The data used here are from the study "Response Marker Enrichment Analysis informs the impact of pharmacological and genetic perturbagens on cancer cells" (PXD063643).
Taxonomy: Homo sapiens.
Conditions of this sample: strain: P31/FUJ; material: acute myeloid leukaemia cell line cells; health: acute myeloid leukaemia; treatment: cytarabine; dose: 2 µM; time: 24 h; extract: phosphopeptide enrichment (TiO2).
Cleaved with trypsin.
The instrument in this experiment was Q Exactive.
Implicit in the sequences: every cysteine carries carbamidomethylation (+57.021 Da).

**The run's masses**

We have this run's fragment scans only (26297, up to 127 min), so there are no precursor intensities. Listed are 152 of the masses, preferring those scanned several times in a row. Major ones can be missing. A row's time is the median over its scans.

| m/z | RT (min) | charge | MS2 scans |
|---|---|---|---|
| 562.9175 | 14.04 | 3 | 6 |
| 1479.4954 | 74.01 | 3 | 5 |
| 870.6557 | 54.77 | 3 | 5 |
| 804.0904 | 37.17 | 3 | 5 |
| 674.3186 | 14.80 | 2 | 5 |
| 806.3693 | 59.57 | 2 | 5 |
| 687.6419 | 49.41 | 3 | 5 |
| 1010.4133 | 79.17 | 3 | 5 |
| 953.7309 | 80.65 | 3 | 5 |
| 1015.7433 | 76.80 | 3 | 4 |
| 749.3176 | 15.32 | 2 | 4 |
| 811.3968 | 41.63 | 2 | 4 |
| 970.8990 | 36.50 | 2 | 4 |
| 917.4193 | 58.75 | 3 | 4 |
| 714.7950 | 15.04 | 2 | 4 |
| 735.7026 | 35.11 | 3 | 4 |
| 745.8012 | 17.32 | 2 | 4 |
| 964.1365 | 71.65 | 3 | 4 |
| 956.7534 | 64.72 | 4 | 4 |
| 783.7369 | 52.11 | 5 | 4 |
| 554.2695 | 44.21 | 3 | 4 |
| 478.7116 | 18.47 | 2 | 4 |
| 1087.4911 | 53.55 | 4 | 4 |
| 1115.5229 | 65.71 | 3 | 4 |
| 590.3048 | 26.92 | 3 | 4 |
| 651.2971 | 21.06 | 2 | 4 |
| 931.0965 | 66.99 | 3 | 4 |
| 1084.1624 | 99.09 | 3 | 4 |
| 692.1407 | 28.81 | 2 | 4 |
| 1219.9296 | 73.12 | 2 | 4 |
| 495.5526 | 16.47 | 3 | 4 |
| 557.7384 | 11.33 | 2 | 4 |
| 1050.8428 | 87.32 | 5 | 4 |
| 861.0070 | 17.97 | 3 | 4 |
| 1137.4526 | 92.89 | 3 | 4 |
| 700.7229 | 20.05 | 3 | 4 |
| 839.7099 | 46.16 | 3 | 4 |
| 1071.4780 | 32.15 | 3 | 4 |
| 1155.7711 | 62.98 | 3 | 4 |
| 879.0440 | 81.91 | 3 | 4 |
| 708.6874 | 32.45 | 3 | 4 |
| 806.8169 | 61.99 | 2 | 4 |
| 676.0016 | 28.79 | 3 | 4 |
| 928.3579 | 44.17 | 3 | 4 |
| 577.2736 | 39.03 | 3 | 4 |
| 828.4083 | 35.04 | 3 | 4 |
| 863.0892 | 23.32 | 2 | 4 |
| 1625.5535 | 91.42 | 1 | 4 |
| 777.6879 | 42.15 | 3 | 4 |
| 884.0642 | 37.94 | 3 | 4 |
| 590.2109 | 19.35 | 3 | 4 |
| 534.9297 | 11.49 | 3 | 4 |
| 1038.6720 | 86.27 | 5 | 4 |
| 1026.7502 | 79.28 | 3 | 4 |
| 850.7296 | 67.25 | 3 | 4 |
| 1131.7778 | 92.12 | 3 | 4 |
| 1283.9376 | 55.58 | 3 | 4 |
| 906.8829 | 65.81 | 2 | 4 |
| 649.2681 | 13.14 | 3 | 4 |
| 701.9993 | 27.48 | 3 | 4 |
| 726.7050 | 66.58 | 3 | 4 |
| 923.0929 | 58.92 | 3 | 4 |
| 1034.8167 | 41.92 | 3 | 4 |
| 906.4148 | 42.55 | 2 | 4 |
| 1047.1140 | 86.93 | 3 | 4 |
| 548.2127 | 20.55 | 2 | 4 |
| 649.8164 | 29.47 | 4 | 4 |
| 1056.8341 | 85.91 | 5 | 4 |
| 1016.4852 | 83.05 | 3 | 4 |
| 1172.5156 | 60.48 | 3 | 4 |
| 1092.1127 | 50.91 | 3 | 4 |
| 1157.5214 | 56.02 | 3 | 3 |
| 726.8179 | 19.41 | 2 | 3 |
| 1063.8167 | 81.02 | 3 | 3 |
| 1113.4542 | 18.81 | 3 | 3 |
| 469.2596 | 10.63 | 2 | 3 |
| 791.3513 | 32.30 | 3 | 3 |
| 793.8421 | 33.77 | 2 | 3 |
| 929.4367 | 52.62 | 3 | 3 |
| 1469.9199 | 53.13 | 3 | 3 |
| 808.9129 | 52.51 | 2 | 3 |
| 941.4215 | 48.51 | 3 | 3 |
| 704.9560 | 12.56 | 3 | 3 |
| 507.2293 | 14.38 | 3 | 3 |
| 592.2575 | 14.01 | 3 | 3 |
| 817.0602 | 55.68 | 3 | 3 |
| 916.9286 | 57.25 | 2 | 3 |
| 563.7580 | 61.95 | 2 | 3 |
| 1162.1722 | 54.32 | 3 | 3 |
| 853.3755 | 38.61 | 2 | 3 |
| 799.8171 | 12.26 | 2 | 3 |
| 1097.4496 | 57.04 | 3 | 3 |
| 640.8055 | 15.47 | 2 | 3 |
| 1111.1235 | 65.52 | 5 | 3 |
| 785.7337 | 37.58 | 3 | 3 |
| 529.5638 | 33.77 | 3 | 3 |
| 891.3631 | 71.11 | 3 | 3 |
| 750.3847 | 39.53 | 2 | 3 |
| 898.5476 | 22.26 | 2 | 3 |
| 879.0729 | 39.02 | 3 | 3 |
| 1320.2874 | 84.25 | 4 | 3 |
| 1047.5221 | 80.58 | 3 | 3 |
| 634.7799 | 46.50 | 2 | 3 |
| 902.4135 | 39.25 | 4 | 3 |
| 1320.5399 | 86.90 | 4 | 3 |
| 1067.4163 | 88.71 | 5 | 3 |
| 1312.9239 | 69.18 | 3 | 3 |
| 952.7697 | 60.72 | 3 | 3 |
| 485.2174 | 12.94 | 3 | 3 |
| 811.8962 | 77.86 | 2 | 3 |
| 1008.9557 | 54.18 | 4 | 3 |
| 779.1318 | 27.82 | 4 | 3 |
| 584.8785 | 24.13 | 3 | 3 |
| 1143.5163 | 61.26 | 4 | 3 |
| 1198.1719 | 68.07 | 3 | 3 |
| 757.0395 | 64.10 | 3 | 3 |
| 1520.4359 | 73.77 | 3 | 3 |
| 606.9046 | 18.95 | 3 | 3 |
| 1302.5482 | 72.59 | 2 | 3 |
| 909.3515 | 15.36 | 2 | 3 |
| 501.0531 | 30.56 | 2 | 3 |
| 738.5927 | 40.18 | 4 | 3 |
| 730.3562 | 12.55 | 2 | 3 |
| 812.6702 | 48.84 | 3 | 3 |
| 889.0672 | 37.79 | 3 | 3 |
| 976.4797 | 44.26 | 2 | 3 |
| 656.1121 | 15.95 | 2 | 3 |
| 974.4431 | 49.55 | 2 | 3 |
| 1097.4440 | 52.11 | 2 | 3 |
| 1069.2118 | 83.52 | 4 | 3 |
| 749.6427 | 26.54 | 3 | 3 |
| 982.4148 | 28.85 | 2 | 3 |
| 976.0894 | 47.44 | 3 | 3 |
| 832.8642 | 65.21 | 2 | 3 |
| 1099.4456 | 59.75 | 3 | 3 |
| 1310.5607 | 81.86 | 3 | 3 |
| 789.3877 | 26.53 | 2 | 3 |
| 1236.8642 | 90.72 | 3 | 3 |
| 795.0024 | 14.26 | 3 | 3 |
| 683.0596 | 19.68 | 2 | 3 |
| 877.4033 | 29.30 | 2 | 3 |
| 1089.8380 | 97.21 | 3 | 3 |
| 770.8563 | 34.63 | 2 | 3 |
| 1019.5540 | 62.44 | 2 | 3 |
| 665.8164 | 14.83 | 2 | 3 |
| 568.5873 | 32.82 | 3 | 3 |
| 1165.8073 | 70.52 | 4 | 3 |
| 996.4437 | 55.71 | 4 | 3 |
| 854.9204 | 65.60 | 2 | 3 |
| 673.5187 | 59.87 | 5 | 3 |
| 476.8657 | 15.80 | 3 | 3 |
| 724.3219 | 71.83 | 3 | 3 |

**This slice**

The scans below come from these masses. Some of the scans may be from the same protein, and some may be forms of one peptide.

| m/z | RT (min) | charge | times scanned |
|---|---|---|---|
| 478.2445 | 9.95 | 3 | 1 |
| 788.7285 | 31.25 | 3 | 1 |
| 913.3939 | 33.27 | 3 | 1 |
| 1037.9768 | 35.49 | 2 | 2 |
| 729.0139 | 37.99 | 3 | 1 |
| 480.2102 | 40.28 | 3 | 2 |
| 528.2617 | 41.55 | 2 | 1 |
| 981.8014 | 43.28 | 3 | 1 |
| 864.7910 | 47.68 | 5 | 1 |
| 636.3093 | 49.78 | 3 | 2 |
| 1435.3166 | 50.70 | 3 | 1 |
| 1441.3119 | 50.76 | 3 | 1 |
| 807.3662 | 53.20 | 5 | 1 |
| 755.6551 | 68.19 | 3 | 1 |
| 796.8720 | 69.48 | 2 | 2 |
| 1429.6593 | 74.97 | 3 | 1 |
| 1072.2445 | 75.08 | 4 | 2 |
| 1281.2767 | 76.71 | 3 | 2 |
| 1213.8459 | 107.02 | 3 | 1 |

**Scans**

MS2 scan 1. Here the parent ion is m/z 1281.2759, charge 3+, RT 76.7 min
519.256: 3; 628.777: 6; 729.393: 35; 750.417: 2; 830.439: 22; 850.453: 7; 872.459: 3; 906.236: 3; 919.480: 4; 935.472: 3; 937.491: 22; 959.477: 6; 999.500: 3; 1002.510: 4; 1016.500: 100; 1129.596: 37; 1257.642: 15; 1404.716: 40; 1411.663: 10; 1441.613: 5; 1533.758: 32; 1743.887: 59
Possible identities:
1. KYSLGSITSPS[+79.9663]PISS[+79.9663]PTFSPIEFQIGETPLSEQR with an M+1 precursor, 20%
2. KYSLGSITSPS[+79.9663]PISSPTFS[+79.9663]PIEFQIGETPLSEQR with an M+1 precursor, 20%
3. KYSLGSITSPSPISS[+79.9663]PTFS[+79.9663]PIEFQIGETPLSEQR with an M+1 precursor, 15%
4. KYSLGSITSPS[+79.9663]PIS[+79.9663]SPTFSPIEFQIGETPLSEQR with an M+1 precursor, 5%
Peak assignments for the leading candidate: 1016.500 y9, 1743.887 y15, 1404.716 y12, 1129.596 y10, 729.393 y6, 1533.758 y13, 830.439 y7, 937.491 b9, 1257.642 y11, 1411.663 b13, 850.453 b8, 959.477 y8, 919.480 b9-H2O, 519.256 y4, 872.459 y15++

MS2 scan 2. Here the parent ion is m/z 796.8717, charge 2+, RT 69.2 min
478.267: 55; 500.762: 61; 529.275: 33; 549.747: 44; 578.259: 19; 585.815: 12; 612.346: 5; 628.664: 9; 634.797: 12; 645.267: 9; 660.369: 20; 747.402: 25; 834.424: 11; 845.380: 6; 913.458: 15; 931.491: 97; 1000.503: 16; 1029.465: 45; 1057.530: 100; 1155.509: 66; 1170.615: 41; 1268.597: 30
Possible identities:
1. LLLGS[+79.9663]PSSLS[+79.9663]PFSK, 98%
Peak assignments: 931.491 y9-H3PO4, 1155.509 y11-H3PO4, 478.267 y4, 1029.465 y9, 549.747 y10-H3PO4++, 1268.597 y12-H3PO4, 747.402 y7-H3PO4, 660.369 y6-H3PO4, 578.259 y11-H3PO4++, 634.797 y12-H3PO4++, 834.424 y8-H3PO4, 645.267 y5, 845.380 y7

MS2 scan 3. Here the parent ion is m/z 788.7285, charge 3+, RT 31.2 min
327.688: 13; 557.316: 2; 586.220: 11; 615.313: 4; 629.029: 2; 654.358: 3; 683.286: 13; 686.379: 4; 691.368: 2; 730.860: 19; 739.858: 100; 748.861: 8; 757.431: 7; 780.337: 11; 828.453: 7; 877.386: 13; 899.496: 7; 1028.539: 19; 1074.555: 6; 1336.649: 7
Possible identities:
1. KTAATAAAAAAEPPAPPPPPPPEED, 90%
Peak assignments: 1028.539 b12, 683.286 y6, 877.386 y8, 780.337 y7, 757.431 b9, 1336.649 y13, 828.453 b10, 899.496 b11, 686.379 b8, 615.313 int PPPPPE

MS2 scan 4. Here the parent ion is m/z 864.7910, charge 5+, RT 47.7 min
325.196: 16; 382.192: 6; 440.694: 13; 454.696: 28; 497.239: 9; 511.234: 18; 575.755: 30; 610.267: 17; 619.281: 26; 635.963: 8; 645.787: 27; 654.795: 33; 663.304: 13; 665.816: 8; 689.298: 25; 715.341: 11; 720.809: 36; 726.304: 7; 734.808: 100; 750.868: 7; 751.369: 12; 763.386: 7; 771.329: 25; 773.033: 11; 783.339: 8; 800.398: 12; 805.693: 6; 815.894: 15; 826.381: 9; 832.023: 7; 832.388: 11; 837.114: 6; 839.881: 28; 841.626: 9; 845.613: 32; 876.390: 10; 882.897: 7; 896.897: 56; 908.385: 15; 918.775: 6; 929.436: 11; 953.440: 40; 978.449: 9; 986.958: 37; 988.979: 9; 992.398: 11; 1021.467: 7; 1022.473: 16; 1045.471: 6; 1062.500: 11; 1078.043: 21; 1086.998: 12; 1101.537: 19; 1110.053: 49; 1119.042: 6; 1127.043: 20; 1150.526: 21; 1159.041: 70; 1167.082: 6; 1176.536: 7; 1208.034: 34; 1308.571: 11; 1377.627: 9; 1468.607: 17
Possible identities:
1. DREGPTDHLESACPLNLPLQNNHT[+79.9663]AADM[+15.9949]YLSPVRS[+79.9663]PK, 80%
2. DREGPTDHLESACPLNLPLQNNHTAADM[+15.9949]YLS[+79.9663]PVRS[+79.9663]PK, 5%
Peak assignments for the leading candidate: 734.808 b13++, 1159.041 y20-H3PO4++, 896.897 b16++, 953.440 b17++, 1208.034 y20++, 654.795 b12++, 575.755 b10++, 839.881 b15++, 454.696 b8++, 645.787 b12-H2O++, 619.281 b11++, 771.329 b7, 1150.526 b10, 511.234 b9++, 610.267 b11-H2O++, 1468.607 b13, 908.385 b8, 1308.571 b12, 635.963 b17+++, 783.339 b14++, 1021.467 b9, 726.304 b13-NH3++, 763.386 y6, 382.192 y6++, 805.693 y20+++

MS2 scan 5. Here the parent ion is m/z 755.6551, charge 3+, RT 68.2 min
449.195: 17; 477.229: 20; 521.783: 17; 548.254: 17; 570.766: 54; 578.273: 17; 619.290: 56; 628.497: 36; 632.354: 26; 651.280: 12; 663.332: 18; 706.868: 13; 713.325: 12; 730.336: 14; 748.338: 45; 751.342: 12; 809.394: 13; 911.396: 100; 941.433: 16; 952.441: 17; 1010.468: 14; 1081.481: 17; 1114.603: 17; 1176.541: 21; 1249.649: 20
Possible identities:
1. EVELPT[+79.9663]EPS[+79.9663]LVYEAVCNR, 90%
Peak assignments: 911.396 y7, 619.290 y5, 748.338 y6, 548.254 y4, 449.195 y3, 1010.468 y8, 730.336 y6-H2O

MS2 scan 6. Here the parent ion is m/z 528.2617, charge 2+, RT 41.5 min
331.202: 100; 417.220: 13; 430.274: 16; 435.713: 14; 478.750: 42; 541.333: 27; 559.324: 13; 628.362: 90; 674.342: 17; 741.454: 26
Possible identities:
1. S[+79.9663]FISPIPSK, 99%
Peak assignments: 331.202 y3, 628.362 y6, 541.333 y5, 741.454 y7, 417.220 b4-H3PO4

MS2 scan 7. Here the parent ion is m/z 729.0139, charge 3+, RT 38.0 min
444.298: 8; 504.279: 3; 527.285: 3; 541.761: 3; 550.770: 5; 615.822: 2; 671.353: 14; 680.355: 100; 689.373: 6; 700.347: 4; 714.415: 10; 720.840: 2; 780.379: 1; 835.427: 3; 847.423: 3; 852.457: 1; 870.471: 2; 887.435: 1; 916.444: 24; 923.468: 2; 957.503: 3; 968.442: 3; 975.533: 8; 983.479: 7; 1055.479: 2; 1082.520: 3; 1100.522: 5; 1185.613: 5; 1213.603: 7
Possible identities:
1. SPLQTPSSGQFSSS[+79.9663]PIQASAK, 70%
2. SPLQTPSSGQFSS[+79.9663]SPIQASAK, 15%
Peak assignments for the leading candidate: 714.415 y7, 983.479 b10, 957.503 y10-H3PO4, 504.279 y5, 527.285 b5, 968.442 y9, 1055.479 y10, 870.471 y9-H3PO4

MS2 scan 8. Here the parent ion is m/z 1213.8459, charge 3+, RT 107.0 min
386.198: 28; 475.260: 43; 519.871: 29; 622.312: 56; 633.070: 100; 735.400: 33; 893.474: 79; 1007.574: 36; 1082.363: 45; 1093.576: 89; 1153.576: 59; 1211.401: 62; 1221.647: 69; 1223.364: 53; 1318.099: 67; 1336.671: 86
Possible identities:
1. ALGGEDS[+79.9663]ENEEELGDEAM[+15.9949]M[+15.9949]ALDQSLASLFAEQK, 90%
Peak assignments: 1093.576 y10, 1336.671 y12, 893.474 y8, 1221.647 y11, 1211.401 b11, 622.312 y5, 1082.363 b10, 475.260 y4, 735.400 y6, 386.198 y3-H2O

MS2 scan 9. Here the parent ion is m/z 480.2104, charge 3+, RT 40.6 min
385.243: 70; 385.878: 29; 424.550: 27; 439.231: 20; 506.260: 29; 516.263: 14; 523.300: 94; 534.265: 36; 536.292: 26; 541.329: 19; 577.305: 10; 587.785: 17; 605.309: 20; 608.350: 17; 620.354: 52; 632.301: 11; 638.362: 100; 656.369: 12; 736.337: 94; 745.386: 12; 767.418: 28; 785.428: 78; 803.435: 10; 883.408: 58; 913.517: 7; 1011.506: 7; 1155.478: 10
Possible identities:
1. S[+79.9663]PYKFPSS[+79.9663]PLR, 75%
2. S[+79.9663]PYKFPS[+79.9663]SPLR, 15%
Peak assignments for the leading candidate: 638.362 y6-H3PO4, 736.337 y6, 785.428 y7-H3PO4, 883.408 y7, 506.260 y8++, 439.231 int YKF, 605.309 b5-H3PO4, 587.785 y9++, 1011.506 y8, 913.517 y8-H3PO4

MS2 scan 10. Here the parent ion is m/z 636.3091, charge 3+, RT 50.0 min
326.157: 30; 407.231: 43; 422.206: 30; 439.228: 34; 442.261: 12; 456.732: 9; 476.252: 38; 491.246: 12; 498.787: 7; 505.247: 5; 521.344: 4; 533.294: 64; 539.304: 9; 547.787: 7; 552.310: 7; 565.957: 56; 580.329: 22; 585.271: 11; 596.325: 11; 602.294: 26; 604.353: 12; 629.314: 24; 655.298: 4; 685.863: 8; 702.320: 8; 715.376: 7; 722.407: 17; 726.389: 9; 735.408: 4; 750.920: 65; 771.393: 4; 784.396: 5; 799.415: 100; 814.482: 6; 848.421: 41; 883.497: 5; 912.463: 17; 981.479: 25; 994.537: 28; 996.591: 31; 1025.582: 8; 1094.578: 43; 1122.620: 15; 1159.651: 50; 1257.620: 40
Possible identities:
1. IPGGNIYIS[+79.9663]PLKS[+79.9663]PYK, 99%
Peak assignments: 1094.578 y9-H3PO4, 407.231 y3, 848.421 y15-H3PO4++, 1257.620 y10-H3PO4, 476.252 y4-H3PO4, 439.228 b5, 422.206 b5-NH3, 994.537 b10-H3PO4, 602.294 int PGGNIY, 981.479 y8-H3PO4, 629.314 y10-H3PO4++, 912.463 y7, 491.246 y8-H3PO4++, 604.353 y5-H3PO4, 456.732 y7++, 702.320 y5, 685.863 y11-H3PO4++, 552.310 b6, 547.787 y9-H3PO4++, 715.376 b7, 814.482 y7-H3PO4, 771.393 y13-H3PO4++

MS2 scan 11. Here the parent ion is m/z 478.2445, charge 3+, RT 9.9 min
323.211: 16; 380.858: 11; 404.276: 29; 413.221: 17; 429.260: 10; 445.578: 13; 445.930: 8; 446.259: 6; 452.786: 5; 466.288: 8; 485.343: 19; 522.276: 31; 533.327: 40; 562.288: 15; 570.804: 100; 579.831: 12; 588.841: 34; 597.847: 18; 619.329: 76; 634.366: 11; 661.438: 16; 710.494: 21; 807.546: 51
Possible identities:
1. S[+79.9663]AEGSNPPKPLKK, 85%
Peak assignments: 807.546 y7, 533.327 y10++, 588.841 y11-H2O++, 404.276 y7++, 710.494 y6, 485.343 y4, 597.847 y11++, 661.438 int PPKPLK, 452.786 y8-NH3++

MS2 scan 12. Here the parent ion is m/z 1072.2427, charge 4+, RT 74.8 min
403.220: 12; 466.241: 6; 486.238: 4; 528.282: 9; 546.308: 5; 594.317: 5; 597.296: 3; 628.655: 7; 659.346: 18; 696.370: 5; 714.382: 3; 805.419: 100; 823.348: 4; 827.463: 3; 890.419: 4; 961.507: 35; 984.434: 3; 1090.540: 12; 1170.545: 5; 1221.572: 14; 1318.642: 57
Possible identities:
1. SVPTFTVIPEGPRS[+79.9663]PS[+79.9663]PLMVVDNEEEPMEGVPLEQYR, 20%
2. S[+79.9663]VPTFTVIPEGPRSPS[+79.9663]PLMVVDNEEEPMEGVPLEQYR, 10%
3. S[+79.9663]VPTFTVIPEGPRS[+79.9663]PSPLMVVDNEEEPMEGVPLEQYR, 10%
4. SVPT[+79.9663]FTVIPEGPRSPS[+79.9663]PLMVVDNEEEPMEGVPLEQYR, 5%
Peak assignments for the leading candidate: 805.419 y6, 1318.642 y11, 961.507 y8, 1221.572 y10, 403.220 y6++, 1090.540 y9, 466.241 y3, 827.463 b8-H2O, 714.382 b7-H2O

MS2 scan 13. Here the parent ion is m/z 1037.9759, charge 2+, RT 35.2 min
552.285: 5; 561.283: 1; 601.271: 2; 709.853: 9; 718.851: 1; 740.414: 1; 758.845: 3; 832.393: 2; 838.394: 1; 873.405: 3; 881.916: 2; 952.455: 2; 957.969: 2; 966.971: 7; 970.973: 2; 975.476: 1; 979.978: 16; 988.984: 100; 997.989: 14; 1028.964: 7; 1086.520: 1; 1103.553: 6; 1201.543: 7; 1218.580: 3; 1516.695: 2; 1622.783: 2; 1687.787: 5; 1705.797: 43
Possible identities:
1. TLQTDSIDSFETQRT[+79.9663]PR, 85%
2. TLQTDSIDSFET[+79.9663]QRTPR, 5%
Peak assignments for the leading candidate: 988.984 p-H3PO4++, 1705.797 b15-H3PO4, 709.853 y12-H3PO4++, 1201.543 y9, 1028.964 p-H2O++, 1103.553 y9-H3PO4, 552.285 y9-H3PO4++, 758.845 y12++, 1218.580 y10-H3PO4, 881.916 y15-H3PO4++, 1622.783 b14, 601.271 y9++, 1516.695 y12, 740.414 y6-H3PO4, 838.394 y6

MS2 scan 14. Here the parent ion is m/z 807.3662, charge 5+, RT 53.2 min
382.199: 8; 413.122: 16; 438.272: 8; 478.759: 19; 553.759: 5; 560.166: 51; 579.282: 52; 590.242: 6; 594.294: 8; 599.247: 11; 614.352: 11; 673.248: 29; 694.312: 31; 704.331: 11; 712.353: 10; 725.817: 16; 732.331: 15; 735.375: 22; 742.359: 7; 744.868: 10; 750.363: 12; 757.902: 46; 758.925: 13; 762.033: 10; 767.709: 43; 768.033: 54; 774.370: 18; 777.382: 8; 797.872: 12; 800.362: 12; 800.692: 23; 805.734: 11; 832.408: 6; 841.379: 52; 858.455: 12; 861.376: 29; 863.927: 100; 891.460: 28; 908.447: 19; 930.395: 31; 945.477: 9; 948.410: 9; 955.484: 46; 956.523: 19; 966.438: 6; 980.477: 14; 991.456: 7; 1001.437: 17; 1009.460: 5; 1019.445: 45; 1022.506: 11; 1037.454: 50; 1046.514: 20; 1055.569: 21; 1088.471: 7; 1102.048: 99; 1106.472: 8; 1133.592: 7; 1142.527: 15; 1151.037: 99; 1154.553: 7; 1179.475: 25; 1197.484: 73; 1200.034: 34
Possible identities:
1. EGPTDHLESACPLNLPLQNNHTAADMYLS[+79.9663]PVRS[+79.9663]PK, 55%
Peak assignments: 1151.037 y20-H3PO4++, 1197.484 b11, 1037.454 b10, 1019.445 b10-H2O, 1200.034 y20++, 930.395 y7, 861.376 b8-H2O, 1179.475 b11-H2O, 800.692 y20+++ 13C, 732.331 b7-H2O, 800.362 y20+++, 599.247 b11++, 948.410 b9-H2O, 382.199 y6++, 438.272 int PLNL, 590.242 b11-H2O++, 832.408 y7-H3PO4, 1009.460 a10

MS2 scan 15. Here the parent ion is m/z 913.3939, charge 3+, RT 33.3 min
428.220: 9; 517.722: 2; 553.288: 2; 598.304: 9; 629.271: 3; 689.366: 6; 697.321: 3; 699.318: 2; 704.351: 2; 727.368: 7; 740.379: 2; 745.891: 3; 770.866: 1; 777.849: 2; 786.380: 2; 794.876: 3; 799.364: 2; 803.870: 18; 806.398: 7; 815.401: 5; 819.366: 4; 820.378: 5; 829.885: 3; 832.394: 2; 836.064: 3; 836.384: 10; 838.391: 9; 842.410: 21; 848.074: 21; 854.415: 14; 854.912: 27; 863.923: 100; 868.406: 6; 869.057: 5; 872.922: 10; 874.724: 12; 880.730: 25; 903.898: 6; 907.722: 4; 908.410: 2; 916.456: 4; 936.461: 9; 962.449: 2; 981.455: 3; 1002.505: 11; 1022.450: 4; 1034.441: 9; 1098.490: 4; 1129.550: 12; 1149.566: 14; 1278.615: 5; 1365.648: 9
Possible identities:
1. RVNS[+79.9663]NGKES[+79.9663]PGSSEFFQEAVSHGK, 90%
Peak assignments: 880.730 p-H3PO4+++, 803.870 y15++, 1149.566 y10, 1002.505 y9, 836.384 b7, 1365.648 y12, 428.220 y4, 1034.441 b9-H3PO4, 838.391 y8-NH3, 727.368 y7, 1278.615 y11, 907.722 p-NH3+++, 819.366 b7-NH3, 794.876 y15-H2O++, 517.722 b9-H3PO4++, 553.288 b5-H3PO4

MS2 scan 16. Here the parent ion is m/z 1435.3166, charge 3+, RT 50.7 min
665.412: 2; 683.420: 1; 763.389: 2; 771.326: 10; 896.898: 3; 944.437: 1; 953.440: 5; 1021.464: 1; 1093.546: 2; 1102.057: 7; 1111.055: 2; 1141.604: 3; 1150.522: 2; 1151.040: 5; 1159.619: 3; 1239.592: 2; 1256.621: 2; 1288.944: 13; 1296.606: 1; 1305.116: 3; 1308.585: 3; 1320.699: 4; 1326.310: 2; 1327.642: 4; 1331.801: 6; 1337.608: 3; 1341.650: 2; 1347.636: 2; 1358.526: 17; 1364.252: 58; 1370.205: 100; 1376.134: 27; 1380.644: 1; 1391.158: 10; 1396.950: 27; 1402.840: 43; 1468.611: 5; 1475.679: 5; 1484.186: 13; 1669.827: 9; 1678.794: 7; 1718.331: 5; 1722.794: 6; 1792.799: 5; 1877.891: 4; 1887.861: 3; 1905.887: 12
Possible identities:
1. DREGPTDHLESACPLNLPLQNNHTAADMYLS[+79.9663]PVRS[+79.9663]PK, 65%
2. DREGPTDHLESACPLNLPLQNNHTAADMY[+79.9663]LSPVRS[+79.9663]PK, 15%
3. DREGPTDHLESACPLNLPLQNNHTAADMY[+79.9663]LS[+79.9663]PVRSPK, 5%
Peak assignments for the leading candidate: 1484.186 b27++, 1905.887 b17, 1391.158 b25++, 771.326 b7, 1678.794 b30-H2O++, 1151.040 y20-H3PO4++, 1475.679 b27-NH3++, 1468.611 b13, 1718.331 y30-H3PO4++, 953.440 b17++, 1792.799 b16, 1877.891 a17, 1887.861 b17-H2O, 896.898 b16++, 1305.116 b23++, 1308.585 b12, 1239.592 y10-H3PO4, 1150.522 b10, 665.412 y6-H3PO4, 763.389 y6, 944.437 b17-H2O++, 1021.464 b9, 1296.606 b23-NH3++

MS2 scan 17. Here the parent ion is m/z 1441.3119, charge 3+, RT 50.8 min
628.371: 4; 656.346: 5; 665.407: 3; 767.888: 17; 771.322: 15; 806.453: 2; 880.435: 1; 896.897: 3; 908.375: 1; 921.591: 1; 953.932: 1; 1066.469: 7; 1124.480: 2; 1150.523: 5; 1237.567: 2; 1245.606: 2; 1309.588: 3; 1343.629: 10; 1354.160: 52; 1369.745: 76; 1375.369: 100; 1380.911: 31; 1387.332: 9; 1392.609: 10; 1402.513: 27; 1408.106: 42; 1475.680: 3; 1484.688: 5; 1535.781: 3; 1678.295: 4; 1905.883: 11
Possible identities:
1. DREGPTDHLESACPLNLPLQNNHTAADM[+15.9949]YLS[+79.9663]PVRS[+79.9663]PK with an M+2 precursor, 40%
2. DREGPTDHLESACPLNLPLQNNHTAADM[+15.9949]Y[+79.9663]LSPVRS[+79.9663]PK with an M+2 precursor, 5%
3. DREGPTDHLESACPLNLPLQNNHT[+79.9663]AADM[+15.9949]YLSPVRS[+79.9663]PK with an M+2 precursor, 5%
Peak assignments for the leading candidate: 771.322 b7, 1905.883 b17, 1150.523 b10, 1475.680 b27-NH3++, 896.897 b16++, 665.407 y6-H3PO4, 1237.567 b11, 908.375 b8

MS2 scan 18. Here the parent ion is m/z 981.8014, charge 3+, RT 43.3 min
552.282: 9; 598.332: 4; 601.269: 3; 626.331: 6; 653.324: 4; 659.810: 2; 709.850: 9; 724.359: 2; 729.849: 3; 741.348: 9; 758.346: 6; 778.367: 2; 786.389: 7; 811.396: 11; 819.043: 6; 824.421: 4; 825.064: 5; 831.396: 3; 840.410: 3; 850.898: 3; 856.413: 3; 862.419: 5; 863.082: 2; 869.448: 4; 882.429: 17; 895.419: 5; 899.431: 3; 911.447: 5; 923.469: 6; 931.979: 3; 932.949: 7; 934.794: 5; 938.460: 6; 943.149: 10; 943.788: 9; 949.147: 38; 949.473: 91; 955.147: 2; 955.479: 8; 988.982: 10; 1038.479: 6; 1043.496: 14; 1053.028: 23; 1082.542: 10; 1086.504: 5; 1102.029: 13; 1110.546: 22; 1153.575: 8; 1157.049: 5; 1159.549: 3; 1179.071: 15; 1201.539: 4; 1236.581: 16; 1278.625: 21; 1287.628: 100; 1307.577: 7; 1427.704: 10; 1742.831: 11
Possible identities:
1. LFLDHDKTLQTDSIDSFETQRT[+79.9663]PR, 40%
2. LFLDHDKTLQTDSIDS[+79.9663]FETQRTPR, 40%
3. LFLDHDKTLQTDSIDSFET[+79.9663]QRTPR, 10%
Peak assignments for the leading candidate: 1287.628 b22-H3PO4++, 949.473 p-H3PO4+++ 13C, 949.147 p-H3PO4+++, 1053.028 y18-H3PO4++, 1110.546 y19-H3PO4++, 1236.581 y21-H3PO4++, 1179.071 y20-H3PO4++, 1102.029 y18++, 1742.831 b15, 1427.704 b12, 988.982 b17++, 709.850 y12-H3PO4++, 552.282 y9-H3PO4++, 741.348 b6, 626.331 b5, 938.460 y16-H3PO4++, 869.448 b7, 598.332 a5, 1201.539 y9, 1159.549 y19++, 601.269 y9++

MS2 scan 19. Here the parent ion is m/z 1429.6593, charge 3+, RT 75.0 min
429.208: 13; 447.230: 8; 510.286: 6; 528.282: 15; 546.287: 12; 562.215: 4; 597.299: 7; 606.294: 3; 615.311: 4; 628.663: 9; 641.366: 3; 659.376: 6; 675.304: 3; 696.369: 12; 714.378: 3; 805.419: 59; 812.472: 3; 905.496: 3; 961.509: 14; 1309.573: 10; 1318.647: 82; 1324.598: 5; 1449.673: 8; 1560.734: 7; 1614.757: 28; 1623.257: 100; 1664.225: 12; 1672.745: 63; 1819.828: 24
Possible identities:
1. SVPTFTVIPEGPRS[+79.9663]PS[+79.9663]PLMVVDNEEEPMEGVPLEQYR with an M+1 precursor, 20%
2. SVPTFTVIPEGPRS[+79.9663]PS[+79.9663]PLMVVDN[+0.9840]EEEPMEGVPLEQYR, 10%
3. S[+79.9663]VPTFTVIPEGPRSPS[+79.9663]PLMVVDNEEEPMEGVPLEQYR with an M+1 precursor, 10%
4. S[+79.9663]VPTFTVIPEGPRS[+79.9663]PSPLMVVDNEEEPMEGVPLEQYR with an M+1 precursor, 10%
Peak assignments for the leading candidate: 1318.647 y11, 805.419 y6, 1819.828 y15, 961.509 y8, 1664.225 y28-NH3++, 659.376 int PTFTVI, 615.311 b6-H2O, 714.378 b7-H2O

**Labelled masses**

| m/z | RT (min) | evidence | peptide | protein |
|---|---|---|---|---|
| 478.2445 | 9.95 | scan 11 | S[+79.9663]AEGSNPPKPLKK | RB1 |
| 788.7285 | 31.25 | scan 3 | KTAATAAAAAAEPPAPPPPPPPEED | RB1 |
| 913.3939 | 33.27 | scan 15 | RVNS[+79.9663]NGKES[+79.9663]PGSSEFFQEAVSHGK | MIER1 |
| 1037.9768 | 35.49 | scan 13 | TLQTDSIDSFETQRT[+79.9663]PR (site uncertain) | RB1 |
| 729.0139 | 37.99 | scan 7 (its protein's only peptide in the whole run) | SPLQTPSSGQFSSS[+79.9663]PIQASAK (site uncertain) | BORA (rests on one peptide) |
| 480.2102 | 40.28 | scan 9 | S[+79.9663]PYKFPSS[+79.9663]PLR (site uncertain) | RB1 |
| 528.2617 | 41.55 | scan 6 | S[+79.9663]FISPIPSK | TCF20 |
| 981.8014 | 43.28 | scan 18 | LFLDHDKTLQTDSIDSFETQRT[+79.9663]PR (site uncertain) | RB1 |
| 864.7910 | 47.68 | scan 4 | DREGPTDHLESACPLNLPLQNNHT[+79.9663]AADM[+15.9949]YLSPVRS[+79.9663]PK (site uncertain) | RB1 |
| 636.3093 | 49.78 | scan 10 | IPGGNIYIS[+79.9663]PLKS[+79.9663]PYK | RB1 |
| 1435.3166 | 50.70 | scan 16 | DREGPTDHLESACPLNLPLQNNHTAADMYLS[+79.9663]PVRS[+79.9663]PK (site uncertain) | RB1 |
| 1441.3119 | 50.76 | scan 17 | DREGPTDHLESACPLNLPLQNNHTAADM[+15.9949]YLS[+79.9663]PVRS[+79.9663]PK with an M+2 precursor (only a guess) | RB1, if the peptide is right |
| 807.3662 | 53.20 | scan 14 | EGPTDHLESACPLNLPLQNNHTAADMYLS[+79.9663]PVRS[+79.9663]PK (uncertain) | RB1, if the peptide is right |
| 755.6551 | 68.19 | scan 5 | EVELPT[+79.9663]EPS[+79.9663]LVYEAVCNR | RIPK3 |
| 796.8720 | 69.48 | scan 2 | LLLGS[+79.9663]PSSLS[+79.9663]PFSK | BCL11A |
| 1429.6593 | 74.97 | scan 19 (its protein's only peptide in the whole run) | SVPTFTVIPEGPRS[+79.9663]PS[+79.9663]PLMVVDNEEEPMEGVPLEQYR with an M+1 precursor (only a guess) | INO80B, if the peptide is right (rests on one peptide) |
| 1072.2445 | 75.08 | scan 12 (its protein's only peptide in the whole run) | SVPTFTVIPEGPRS[+79.9663]PS[+79.9663]PLMVVDNEEEPMEGVPLEQYR (only a guess) | INO80B, if the peptide is right (rests on one peptide) |
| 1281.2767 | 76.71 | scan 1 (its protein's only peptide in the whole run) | KYSLGSITSPS[+79.9663]PISS[+79.9663]PTFSPIEFQIGETPLSEQR with an M+1 precursor (only a guess) | BORA, if the peptide is right (rests on one peptide) |
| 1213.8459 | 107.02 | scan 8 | ALGGEDS[+79.9663]ENEEELGDEAM[+15.9949]M[+15.9949]ALDQSLASLFAEQK | MYBBP1A |

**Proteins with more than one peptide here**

- Scans 3, 4, 9, 10, 11, 13, 16 and 18: 7 peptides of Retinoblastoma-associated protein (RB1, P06400). These scans cover residues 8-32, 335-358, 578-614, 788-814 and 862-874 of its 928 residues. Scans 14 and 17 may belong here too.